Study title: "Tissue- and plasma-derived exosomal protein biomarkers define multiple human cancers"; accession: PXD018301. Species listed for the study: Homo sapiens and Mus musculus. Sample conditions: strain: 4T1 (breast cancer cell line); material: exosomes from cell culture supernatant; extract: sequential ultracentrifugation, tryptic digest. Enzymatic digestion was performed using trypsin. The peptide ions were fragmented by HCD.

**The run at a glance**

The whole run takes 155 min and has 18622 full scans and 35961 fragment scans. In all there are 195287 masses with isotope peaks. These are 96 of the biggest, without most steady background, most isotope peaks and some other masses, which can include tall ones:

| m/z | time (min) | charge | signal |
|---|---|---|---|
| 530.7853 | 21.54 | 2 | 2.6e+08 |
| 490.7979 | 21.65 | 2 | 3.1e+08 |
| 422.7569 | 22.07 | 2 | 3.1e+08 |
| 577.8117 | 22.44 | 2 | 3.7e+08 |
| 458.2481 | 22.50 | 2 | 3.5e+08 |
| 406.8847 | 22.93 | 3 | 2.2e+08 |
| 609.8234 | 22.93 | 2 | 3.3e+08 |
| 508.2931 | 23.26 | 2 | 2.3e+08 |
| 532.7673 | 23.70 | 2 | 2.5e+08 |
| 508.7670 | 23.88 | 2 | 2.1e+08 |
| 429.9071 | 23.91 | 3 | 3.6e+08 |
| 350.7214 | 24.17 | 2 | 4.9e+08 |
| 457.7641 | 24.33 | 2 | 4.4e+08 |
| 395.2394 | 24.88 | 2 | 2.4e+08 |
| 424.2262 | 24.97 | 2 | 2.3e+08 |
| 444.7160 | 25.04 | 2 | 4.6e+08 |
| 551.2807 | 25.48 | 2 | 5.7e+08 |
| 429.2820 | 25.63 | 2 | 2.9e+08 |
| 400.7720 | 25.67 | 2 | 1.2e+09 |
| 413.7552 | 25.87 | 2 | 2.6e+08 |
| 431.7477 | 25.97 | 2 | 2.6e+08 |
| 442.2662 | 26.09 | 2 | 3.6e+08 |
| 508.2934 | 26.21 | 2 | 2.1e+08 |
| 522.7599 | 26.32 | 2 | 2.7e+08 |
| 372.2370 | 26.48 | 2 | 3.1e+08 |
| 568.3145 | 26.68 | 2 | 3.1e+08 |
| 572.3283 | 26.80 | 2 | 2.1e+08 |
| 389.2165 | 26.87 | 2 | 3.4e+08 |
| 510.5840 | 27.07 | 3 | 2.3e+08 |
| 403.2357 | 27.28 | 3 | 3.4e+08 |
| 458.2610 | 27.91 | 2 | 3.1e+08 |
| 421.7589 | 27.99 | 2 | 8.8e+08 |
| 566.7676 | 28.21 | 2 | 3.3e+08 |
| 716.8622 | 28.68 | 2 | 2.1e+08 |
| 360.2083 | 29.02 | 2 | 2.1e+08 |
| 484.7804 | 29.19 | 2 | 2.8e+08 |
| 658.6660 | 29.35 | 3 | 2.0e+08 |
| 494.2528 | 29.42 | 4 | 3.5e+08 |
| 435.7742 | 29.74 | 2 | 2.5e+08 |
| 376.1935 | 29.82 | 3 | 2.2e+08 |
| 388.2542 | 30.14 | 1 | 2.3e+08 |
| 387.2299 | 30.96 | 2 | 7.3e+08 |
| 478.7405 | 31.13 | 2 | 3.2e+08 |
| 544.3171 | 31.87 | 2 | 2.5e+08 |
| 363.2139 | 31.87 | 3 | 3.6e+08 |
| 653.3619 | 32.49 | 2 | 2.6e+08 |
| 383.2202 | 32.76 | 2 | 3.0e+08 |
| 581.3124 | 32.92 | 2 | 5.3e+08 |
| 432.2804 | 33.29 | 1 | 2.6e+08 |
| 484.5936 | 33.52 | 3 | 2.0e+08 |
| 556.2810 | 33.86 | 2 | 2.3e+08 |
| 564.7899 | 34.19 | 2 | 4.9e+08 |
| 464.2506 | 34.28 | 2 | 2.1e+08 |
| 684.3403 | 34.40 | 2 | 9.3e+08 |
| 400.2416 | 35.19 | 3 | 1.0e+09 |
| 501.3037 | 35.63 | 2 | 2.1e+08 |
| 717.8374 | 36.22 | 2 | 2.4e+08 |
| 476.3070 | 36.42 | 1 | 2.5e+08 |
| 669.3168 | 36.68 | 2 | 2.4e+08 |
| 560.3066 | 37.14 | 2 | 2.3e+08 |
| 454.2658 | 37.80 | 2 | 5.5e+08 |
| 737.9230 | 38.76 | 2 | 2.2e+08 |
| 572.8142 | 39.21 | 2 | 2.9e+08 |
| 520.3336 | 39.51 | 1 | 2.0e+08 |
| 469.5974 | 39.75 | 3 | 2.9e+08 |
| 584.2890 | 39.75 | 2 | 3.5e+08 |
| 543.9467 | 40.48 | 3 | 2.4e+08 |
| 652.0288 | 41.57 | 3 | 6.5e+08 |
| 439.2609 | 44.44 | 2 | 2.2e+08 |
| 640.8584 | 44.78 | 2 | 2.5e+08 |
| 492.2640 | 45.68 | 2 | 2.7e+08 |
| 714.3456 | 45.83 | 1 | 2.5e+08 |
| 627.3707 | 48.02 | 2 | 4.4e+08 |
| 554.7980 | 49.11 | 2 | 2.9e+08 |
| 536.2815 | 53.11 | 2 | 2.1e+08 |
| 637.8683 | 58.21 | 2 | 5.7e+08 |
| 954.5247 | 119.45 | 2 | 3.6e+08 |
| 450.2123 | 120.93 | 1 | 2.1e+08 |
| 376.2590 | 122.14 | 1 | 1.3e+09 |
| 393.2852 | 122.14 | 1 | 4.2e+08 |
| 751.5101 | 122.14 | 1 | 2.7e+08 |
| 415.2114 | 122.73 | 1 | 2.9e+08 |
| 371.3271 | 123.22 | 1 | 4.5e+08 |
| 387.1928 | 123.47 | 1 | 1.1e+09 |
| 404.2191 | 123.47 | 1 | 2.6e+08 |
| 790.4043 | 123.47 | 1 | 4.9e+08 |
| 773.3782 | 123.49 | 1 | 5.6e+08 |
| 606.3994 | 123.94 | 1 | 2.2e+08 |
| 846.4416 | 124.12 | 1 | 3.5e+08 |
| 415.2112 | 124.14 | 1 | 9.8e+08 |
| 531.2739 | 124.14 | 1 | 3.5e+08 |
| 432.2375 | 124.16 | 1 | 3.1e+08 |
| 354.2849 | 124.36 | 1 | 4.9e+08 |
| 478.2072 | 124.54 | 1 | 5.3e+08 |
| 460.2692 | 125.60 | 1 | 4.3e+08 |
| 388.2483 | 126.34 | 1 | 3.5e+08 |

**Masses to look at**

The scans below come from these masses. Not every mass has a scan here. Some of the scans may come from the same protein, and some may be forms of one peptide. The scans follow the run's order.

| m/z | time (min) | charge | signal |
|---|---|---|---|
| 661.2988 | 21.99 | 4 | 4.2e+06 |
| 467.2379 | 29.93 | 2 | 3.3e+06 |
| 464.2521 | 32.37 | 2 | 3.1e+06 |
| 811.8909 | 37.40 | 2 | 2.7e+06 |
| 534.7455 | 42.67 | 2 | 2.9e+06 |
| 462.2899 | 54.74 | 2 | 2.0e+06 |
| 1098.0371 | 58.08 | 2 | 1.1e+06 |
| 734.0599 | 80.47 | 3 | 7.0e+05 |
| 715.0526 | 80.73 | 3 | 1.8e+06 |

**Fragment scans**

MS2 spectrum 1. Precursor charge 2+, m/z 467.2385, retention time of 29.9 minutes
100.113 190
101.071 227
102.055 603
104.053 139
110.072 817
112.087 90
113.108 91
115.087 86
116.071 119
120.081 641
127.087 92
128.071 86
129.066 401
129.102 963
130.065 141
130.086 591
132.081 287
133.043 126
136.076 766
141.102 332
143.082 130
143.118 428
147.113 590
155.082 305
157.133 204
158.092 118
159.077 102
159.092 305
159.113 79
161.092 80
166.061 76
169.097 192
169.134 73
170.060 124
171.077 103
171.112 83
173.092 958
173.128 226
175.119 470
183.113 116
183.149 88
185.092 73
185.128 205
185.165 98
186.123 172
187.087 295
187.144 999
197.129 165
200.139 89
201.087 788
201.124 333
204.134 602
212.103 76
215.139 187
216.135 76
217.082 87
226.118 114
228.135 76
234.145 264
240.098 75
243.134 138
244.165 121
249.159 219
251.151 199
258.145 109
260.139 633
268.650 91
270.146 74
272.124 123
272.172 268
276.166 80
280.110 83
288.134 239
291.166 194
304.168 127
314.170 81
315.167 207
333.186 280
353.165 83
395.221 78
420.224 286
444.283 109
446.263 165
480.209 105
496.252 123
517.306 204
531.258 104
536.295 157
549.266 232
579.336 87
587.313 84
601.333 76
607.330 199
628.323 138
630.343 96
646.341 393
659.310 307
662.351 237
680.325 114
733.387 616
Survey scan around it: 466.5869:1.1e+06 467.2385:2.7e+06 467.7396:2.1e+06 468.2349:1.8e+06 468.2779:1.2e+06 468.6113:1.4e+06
Top candidate: AEALESWK [almost certain, 99%]
Fragment annotation:
ion	m/z
y1	147.113
y3	420.224
y4	549.266
y5	662.351
y6	733.387
b2	201.087
b3	272.124
y1-H2O	129.102
y1-NH3	130.086
y4-H2O	531.258
a2	173.092
EAL internal	314.170
imm(E)	102.055
imm(W)	159.092

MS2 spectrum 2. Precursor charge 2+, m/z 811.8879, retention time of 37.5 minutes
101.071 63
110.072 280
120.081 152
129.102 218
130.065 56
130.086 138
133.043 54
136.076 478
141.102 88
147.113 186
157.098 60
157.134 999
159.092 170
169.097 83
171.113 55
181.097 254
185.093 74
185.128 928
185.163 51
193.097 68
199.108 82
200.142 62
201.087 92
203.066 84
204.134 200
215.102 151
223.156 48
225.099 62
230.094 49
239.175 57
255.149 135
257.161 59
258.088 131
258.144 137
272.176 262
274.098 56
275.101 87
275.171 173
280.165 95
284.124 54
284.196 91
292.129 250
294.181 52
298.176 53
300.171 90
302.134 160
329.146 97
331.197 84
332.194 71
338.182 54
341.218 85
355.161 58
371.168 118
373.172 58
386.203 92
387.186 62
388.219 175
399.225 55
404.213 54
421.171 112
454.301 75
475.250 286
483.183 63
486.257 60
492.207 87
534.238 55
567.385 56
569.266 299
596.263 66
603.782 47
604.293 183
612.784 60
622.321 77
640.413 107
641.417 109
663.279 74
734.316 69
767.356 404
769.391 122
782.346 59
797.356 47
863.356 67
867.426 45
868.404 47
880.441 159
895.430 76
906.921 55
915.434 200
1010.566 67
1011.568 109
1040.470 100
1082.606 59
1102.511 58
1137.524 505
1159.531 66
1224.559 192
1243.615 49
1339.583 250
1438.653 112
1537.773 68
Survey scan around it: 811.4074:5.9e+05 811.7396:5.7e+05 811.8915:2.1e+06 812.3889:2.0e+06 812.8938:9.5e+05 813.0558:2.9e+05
Top candidate: AIVDSPC(cam)IYEAEQK [almost certain, 99%]
Fragment annotation:
ion	m/z
y1	147.113
y2	275.171
y3	404.213
y4	475.250
y5	604.293
y6	767.356
y7	880.441
y8	1040.470
y9	1137.524
y9 2+	569.266
y10	1224.559
y10 2+	612.784
y11	1339.583
y12	1438.653
b2	185.128
b3	284.196
b4	399.225
b5	486.257
y1-H2O	129.102
y1-NH3	130.086
y2-H2O	257.161
y2-NH3	258.144
y3-H2O	386.203
y3-NH3	387.186
y10-H2O 2+	603.782
a2	157.134
SP-CO internal	157.098
SP internal	185.093
EA internal	201.087
DS internal	203.066
VD internal	215.102
PC(cam)-CO internal	230.094
PC(cam) internal	258.088
VDS-H2O internal	284.124
VDS internal	302.134
AEQ internal	329.146
PC(cam)IY internal	534.238
PC(cam)IYE internal	663.279
PC(cam)IYEA internal	734.316
imm(Q)	101.071
imm(C(cam))	133.043
imm(Y)	136.076

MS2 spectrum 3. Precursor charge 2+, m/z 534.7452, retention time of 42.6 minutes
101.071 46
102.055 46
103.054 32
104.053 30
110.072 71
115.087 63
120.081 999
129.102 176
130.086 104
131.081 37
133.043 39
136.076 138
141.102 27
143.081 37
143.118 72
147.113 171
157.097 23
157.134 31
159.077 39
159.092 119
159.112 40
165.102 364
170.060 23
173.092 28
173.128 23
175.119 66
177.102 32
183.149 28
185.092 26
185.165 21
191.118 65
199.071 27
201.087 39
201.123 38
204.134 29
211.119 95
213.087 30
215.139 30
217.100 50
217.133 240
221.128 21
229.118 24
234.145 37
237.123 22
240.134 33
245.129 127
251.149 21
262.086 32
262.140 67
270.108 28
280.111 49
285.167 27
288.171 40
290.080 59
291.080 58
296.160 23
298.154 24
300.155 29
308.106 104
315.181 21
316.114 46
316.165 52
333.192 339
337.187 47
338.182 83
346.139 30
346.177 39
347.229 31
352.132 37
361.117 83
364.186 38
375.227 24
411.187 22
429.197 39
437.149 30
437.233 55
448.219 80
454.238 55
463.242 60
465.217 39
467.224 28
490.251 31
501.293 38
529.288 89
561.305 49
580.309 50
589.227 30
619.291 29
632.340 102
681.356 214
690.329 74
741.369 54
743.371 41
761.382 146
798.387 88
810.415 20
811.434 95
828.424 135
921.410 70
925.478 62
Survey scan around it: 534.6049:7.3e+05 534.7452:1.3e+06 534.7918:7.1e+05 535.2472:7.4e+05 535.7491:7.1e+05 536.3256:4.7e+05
Top candidate: FC(cam)EALDWK [almost certain, 99%]
Fragment annotation:
ion	m/z
y1	147.113
y2	333.192
y3	448.219
y4	561.305
y5	632.340
y6	761.382
y7	921.410
b2	308.106
b3	437.149
y1-H2O	129.102
y1-NH3	130.086
y2-H2O	315.181
y2-NH3	316.165
y6-H2O	743.371
a2	280.111
ALD internal	300.155
C(cam)EA internal	361.117
EALD internal	429.197
imm(E)	102.055
imm(F)	120.081
imm(C(cam))	133.043
imm(W)	159.092
Probably co-isolated: AAPFTLEYR (2+), giving b2 143.081, y1 175.119, b3 240.134, y2 338.182, y3 467.224, y4 580.309, y5 681.356, y6 828.424, y7 925.478

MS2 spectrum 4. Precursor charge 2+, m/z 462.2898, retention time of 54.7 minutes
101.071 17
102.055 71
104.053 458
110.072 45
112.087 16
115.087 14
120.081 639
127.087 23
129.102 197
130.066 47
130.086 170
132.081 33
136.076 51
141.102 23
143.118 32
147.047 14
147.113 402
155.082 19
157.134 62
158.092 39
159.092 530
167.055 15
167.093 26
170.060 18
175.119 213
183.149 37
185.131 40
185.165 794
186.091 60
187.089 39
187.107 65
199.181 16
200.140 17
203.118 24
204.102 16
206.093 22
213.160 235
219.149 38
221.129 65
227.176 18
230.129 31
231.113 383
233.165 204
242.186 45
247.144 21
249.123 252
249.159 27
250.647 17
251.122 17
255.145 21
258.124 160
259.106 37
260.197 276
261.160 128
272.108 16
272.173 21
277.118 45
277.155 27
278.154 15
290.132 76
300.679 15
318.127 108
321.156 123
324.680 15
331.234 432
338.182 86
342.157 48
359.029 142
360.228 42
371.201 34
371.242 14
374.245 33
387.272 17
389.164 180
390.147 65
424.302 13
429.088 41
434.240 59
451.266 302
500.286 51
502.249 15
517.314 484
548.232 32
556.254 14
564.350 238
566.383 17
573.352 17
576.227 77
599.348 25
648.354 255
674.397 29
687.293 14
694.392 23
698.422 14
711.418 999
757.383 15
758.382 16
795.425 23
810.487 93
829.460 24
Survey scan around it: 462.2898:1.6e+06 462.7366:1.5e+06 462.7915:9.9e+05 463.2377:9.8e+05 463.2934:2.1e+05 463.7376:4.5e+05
Top candidate: LVFIIYR [almost certain, 99%]
Fragment annotation:
ion	m/z
y1	175.119
y2	338.182
y3	451.266
y4	564.350
y5	711.418
y6	810.487
b2	213.160
b3	360.228
y1-NH3	158.092
y2-NH3	321.156
y3-NH3	434.240
y5-NH3	694.392
a2	185.165
FII internal	374.245
imm(R-NH3)	112.087
imm(F)	120.081
imm(Y)	136.076
Probably co-isolated: EFMWALK (2+), giving y1 147.113, y2 260.197, b2 277.118, y3 331.234, y4 517.314, y5 648.354, y6 795.425

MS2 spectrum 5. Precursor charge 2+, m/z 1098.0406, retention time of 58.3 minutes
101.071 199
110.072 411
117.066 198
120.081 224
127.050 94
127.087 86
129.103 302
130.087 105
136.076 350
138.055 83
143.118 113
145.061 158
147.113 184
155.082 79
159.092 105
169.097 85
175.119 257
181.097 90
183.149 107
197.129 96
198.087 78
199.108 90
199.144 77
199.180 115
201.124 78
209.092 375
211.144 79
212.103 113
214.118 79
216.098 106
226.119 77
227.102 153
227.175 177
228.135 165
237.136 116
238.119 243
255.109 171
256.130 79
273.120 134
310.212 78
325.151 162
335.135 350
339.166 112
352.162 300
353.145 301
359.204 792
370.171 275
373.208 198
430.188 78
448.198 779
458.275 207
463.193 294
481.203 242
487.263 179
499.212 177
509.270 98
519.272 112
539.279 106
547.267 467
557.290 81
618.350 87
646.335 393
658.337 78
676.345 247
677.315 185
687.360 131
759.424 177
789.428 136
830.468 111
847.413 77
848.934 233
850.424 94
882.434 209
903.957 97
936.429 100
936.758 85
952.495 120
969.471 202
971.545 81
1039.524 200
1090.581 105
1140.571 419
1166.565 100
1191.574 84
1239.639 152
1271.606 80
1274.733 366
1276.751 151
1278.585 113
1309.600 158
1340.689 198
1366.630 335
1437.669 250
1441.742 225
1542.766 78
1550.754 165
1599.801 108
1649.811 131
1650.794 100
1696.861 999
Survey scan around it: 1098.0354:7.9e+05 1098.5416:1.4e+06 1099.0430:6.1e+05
Top candidate: EPGSQPGTTTVTSYLSMVPSR [almost certain, 99%]
Fragment annotation:
ion	m/z
y1	175.119
y3	359.204
y4	458.275
y6	676.345
y7	789.428
y8	952.495
y9	1039.524
y10	1140.571
y11	1239.639
y12	1340.689
y13	1441.742
y15	1599.801
y16	1696.861
y16 2+	848.934
b2	227.102
b5	499.212
y6-H2O	658.337
y17-H2O 2+	903.957
b2-H2O	209.092
b4-H2O	353.145
b5-H2O	481.203
a2	199.108
a3	256.130
GSQ-H2O internal	255.109
GSQ internal	273.120
PGSQ internal	370.171
PGTTTV internal	557.290
imm(Q)	101.071
imm(Y)	136.076

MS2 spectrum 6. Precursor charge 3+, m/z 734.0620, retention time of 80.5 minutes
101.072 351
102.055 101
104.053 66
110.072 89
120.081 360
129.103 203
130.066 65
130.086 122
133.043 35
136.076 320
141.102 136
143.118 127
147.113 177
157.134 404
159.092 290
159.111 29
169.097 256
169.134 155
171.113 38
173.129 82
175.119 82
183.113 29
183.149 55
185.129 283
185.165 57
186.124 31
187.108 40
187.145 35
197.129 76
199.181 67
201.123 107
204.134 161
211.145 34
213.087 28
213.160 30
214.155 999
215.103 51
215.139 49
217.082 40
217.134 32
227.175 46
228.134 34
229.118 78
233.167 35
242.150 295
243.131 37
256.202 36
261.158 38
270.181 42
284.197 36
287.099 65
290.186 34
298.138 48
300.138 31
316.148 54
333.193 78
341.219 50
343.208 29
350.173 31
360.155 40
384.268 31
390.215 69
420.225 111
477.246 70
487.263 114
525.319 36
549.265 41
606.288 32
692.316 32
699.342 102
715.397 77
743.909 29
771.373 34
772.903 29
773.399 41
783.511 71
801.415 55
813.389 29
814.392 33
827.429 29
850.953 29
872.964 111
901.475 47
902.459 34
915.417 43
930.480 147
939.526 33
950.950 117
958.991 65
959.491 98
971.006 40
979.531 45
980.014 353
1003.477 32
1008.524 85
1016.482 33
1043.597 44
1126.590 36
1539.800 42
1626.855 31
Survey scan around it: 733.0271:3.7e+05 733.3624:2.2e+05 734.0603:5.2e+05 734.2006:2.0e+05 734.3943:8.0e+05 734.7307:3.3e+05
Top candidate: (cam)-AIVDTVDNLLRAEALESWK [less likely, 35%]; alternatively AIVDTVD(cam)NLLRAEALESWK [less likely, 10%]; alternatively AIVDTVDNLLRAE(cam)ALESWK [less likely, 10%]; alternatively AIVDTVDNLLRAEALE(cam)SWK [less likely, 5%]
Fragment annotation under the best match:
ion	m/z
y1	147.113
y2	333.193
y3	420.225
y4	549.265
y12 2+	715.397
y13 2+	772.903
y15 2+	872.964
y16 2+	930.480
y17 2+	980.014
b2	242.150
b3	341.219
y1-H2O	129.103
y1-NH3	130.086
y14-NH3	1626.855
y17-H2O 2+	971.006
a1	101.072
a2	214.155
VDT-H2O internal	298.138
VDT internal	316.148
imm(E)	102.055
imm(W)	159.092
y13 2+ M+1	773.399

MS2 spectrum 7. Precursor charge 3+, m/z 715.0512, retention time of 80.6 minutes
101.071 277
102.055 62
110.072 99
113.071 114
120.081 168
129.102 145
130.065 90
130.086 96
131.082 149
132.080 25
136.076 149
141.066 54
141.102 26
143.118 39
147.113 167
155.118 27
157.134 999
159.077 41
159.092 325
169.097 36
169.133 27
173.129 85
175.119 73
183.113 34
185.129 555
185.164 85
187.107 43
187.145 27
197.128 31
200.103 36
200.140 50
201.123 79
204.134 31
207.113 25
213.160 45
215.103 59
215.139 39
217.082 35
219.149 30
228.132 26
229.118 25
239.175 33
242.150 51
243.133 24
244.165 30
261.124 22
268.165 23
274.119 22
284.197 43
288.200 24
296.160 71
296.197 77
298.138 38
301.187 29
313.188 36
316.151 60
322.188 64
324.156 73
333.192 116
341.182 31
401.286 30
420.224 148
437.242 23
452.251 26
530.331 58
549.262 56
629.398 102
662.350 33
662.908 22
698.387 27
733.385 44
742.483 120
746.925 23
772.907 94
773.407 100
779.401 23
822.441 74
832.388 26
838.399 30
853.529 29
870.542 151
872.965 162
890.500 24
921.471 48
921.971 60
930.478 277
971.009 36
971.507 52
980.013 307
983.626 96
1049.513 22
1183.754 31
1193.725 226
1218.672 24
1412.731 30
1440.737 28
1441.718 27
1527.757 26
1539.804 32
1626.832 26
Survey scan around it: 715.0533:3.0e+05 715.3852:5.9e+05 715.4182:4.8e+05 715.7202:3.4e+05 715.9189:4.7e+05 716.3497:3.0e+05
Against scan 1, this peptide measures about 1209.67 Da heavier. Shared peaks include that scan's y1, y3, y4, y5 and y6.
Top candidate: AIVDTVDNLLRAEALESWK [almost certain, 99%]
Fragment annotation:
ion	m/z
y1	147.113
y2	333.192
y3	420.224
y4	549.262
y5	662.350
y6	733.385
y13 2+	772.907
y14 2+	822.441
y15 2+	872.965
y16 2+	930.478
y17 2+	980.013
b2	185.129
b3	284.197
y1-H2O	129.102
y1-NH3	130.086
y16-H2O 2+	921.471
y16-NH3 2+	921.971
y17-H2O 2+	971.009
y17-NH3 2+	971.507
a2	157.134
TV-CO internal	173.129
TV-H2O internal	183.113
IV-CO internal	185.164
VD-CO internal	187.107
NL-CO internal	200.140
TV internal	201.123
IV internal	213.160
VD internal	215.103
LE-CO internal	215.139
DT internal	217.082
NL internal	228.132
LE internal	243.133
SW internal	274.119
VDT-H2O internal	298.138
VDT internal	316.151
imm(E)	102.055
imm(W)	159.092
y13 2+ M+1	773.407

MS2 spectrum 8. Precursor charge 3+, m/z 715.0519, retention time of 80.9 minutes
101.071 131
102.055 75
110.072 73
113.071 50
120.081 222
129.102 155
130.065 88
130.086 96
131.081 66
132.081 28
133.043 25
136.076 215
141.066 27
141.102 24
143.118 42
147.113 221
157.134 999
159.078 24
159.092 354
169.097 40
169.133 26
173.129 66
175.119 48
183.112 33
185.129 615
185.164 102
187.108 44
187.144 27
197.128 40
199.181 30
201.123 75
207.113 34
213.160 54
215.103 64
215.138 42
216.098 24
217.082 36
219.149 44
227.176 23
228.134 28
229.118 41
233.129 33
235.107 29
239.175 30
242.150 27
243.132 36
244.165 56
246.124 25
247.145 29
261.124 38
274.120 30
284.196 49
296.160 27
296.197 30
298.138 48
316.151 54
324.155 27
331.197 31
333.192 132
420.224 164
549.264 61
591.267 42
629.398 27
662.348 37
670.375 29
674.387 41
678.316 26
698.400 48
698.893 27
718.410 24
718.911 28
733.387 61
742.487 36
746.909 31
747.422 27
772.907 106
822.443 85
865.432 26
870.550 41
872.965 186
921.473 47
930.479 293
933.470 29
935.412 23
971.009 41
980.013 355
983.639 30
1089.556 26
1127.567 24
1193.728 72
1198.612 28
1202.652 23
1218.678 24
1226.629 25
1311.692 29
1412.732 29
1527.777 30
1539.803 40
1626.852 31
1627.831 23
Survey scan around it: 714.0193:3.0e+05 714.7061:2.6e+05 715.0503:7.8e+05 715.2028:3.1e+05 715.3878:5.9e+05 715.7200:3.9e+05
Same precursor as scan 7 and at about the same time. Recurring here: scan 7's y4, y5, y6, y13 2+, y14 2+, y15 2+, y16 2+ and y17 2+.
Top candidate: AIVDTVDNLLRAEALESWK [almost certain, 99%]
Fragment annotation:
ion	m/z
y1	147.113
y2	333.192
y3	420.224
y4	549.264
y5	662.348
y6	733.387
y8	933.470
y10	1202.652
y13 2+	772.907
y14 2+	822.443
y15 2+	872.965
y16 2+	930.479
y17 2+	980.013
b2	185.129
b3	284.196
y1-H2O	129.102
y1-NH3	130.086
y13-NH3	1527.777
y14-NH3	1626.852
y16-H2O 2+	921.473
y17-H2O 2+	971.009
a2	157.134
TV-CO internal	173.129
TV-H2O internal	183.112
IV-CO internal	185.164
VD-CO internal	187.108
LL-CO internal	199.181
TV internal	201.123
IV internal	213.160
VD internal	215.103
LE-CO internal	215.138
DT internal	217.082
LL internal	227.176
NL internal	228.134
LE internal	243.132
SW-CO internal	246.124
SW internal	274.120
VDT-H2O internal	298.138
VDT internal	316.151
imm(E)	102.055
imm(W)	159.092

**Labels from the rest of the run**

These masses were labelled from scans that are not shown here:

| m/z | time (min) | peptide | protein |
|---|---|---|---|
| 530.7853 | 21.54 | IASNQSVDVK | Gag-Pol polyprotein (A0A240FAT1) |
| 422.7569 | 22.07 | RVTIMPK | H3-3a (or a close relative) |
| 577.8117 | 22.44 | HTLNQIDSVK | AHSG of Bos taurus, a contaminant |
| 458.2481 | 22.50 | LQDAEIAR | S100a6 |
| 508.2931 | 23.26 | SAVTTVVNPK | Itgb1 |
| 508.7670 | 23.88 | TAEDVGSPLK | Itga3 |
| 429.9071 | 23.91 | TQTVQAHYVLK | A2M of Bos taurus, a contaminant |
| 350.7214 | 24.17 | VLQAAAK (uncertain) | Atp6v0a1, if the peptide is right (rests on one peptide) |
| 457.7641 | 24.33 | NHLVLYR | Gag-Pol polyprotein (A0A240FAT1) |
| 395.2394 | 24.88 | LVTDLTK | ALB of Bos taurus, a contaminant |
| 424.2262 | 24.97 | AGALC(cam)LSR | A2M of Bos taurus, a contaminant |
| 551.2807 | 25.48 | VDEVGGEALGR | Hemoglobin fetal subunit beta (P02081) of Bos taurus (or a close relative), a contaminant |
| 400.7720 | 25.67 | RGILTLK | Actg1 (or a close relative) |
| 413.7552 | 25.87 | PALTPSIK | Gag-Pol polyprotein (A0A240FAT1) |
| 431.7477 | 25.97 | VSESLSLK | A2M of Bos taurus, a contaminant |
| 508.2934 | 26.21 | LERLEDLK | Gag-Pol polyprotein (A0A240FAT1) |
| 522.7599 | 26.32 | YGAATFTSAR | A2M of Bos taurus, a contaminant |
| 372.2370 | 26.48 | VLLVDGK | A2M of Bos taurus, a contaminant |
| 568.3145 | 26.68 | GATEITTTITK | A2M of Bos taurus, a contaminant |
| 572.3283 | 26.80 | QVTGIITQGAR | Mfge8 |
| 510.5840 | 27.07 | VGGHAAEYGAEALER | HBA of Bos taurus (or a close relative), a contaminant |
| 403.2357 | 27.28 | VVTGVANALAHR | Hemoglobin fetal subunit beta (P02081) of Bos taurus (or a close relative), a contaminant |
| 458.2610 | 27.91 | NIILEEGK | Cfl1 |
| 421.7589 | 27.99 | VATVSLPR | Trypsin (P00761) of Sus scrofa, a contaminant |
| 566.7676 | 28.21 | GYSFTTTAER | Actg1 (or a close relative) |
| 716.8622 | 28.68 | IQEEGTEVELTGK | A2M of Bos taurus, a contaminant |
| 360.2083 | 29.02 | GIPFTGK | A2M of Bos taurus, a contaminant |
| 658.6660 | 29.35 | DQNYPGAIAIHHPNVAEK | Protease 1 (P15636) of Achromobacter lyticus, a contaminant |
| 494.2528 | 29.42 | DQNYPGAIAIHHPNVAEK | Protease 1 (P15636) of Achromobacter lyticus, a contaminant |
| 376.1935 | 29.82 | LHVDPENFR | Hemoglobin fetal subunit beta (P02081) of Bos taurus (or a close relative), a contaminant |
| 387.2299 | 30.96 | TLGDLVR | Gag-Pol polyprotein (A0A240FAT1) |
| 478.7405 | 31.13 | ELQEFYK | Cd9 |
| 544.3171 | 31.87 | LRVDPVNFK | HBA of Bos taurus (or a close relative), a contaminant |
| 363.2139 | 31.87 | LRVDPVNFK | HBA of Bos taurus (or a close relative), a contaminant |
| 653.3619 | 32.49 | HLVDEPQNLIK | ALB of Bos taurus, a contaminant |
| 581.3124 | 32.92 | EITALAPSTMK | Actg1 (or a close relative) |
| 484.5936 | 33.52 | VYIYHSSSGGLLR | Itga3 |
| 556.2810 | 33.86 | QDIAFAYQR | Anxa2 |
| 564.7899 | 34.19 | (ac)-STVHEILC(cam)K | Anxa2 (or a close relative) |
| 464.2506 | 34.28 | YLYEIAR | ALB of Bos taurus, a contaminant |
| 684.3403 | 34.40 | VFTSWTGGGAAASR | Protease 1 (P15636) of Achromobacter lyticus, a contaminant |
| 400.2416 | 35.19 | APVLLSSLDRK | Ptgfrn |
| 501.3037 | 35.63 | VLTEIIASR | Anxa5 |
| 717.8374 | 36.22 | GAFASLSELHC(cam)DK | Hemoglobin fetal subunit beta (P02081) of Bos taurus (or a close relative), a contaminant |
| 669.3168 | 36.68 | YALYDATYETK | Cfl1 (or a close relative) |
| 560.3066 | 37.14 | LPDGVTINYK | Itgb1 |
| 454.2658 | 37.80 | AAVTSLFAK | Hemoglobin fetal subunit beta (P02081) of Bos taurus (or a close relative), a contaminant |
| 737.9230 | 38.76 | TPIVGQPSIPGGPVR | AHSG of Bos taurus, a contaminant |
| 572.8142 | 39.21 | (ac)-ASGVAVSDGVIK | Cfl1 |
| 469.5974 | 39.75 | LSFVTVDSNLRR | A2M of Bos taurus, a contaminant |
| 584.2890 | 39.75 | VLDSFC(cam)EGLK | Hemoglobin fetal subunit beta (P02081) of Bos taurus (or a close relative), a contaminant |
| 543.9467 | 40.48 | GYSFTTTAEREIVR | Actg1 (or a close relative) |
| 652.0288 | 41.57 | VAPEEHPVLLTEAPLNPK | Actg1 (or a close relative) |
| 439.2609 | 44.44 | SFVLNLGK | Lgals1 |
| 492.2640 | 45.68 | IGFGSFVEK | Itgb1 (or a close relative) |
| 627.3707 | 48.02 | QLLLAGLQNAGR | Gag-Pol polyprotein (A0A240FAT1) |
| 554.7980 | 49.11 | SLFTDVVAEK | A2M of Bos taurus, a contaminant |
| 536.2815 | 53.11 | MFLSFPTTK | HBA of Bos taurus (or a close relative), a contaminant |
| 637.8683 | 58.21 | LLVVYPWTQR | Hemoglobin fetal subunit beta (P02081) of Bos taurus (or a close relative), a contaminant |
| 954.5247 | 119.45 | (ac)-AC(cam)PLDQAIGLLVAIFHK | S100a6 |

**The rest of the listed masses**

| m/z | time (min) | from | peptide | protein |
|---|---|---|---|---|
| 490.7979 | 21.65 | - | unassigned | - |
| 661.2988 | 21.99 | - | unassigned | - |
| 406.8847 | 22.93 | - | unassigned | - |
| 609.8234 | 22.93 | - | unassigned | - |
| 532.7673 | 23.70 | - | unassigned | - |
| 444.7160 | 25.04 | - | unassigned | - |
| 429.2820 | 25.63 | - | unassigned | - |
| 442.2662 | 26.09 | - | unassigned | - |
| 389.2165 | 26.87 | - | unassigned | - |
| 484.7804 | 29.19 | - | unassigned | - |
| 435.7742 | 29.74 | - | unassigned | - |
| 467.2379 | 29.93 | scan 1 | AEALESWK | Adgrl2 |
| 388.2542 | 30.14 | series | likely an ethoxylated polymer, one of a series 44.026 Da apart in neutral mass | - |
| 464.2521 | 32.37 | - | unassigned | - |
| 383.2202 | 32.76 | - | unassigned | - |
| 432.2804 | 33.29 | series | likely an ethoxylated polymer, one of a series 44.026 Da apart in neutral mass | - |
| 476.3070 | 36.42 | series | likely an ethoxylated polymer, one of a series 44.026 Da apart in neutral mass | - |
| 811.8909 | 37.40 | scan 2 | AIVDSPC(cam)IYEAEQK | Adgrl2 |
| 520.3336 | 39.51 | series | likely an ethoxylated polymer, one of a series 44.026 Da apart in neutral mass | - |
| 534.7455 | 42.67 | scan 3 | FC(cam)EALDWK | Adgrl2 |
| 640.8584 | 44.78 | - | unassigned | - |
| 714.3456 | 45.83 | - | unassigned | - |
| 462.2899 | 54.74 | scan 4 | LVFIIYR | Adgrl2 |
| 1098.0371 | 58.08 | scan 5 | EPGSQPGTTTVTSYLSMVPSR | Pvr |
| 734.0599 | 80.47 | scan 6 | (cam)-AIVDTVDNLLRAEALESWK (only a guess) | Adgrl2, if the peptide is right |
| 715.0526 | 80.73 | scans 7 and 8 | AIVDTVDNLLRAEALESWK | Adgrl2 |
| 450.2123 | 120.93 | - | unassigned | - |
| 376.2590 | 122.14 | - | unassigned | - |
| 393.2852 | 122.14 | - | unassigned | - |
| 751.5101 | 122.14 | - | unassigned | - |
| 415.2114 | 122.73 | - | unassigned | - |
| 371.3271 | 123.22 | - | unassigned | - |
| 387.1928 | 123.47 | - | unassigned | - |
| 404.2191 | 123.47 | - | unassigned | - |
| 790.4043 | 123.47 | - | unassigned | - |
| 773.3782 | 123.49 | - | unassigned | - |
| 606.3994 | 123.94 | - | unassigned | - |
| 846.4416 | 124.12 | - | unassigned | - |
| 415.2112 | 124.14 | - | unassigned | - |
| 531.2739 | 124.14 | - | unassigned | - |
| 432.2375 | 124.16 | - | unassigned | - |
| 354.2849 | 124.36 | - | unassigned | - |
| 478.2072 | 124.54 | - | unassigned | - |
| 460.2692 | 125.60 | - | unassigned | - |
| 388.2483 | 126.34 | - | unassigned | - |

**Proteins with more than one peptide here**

- Scans 1, 2, 3, 4, 7 and 8: 5 peptides of Adhesion G protein-coupled receptor L2 (Adgrl2, Q8JZZ7). These scans cover residues 146-159, 472-479, 612-630 and 719-725 of its 1487 residues. Scan 6 may belong here too.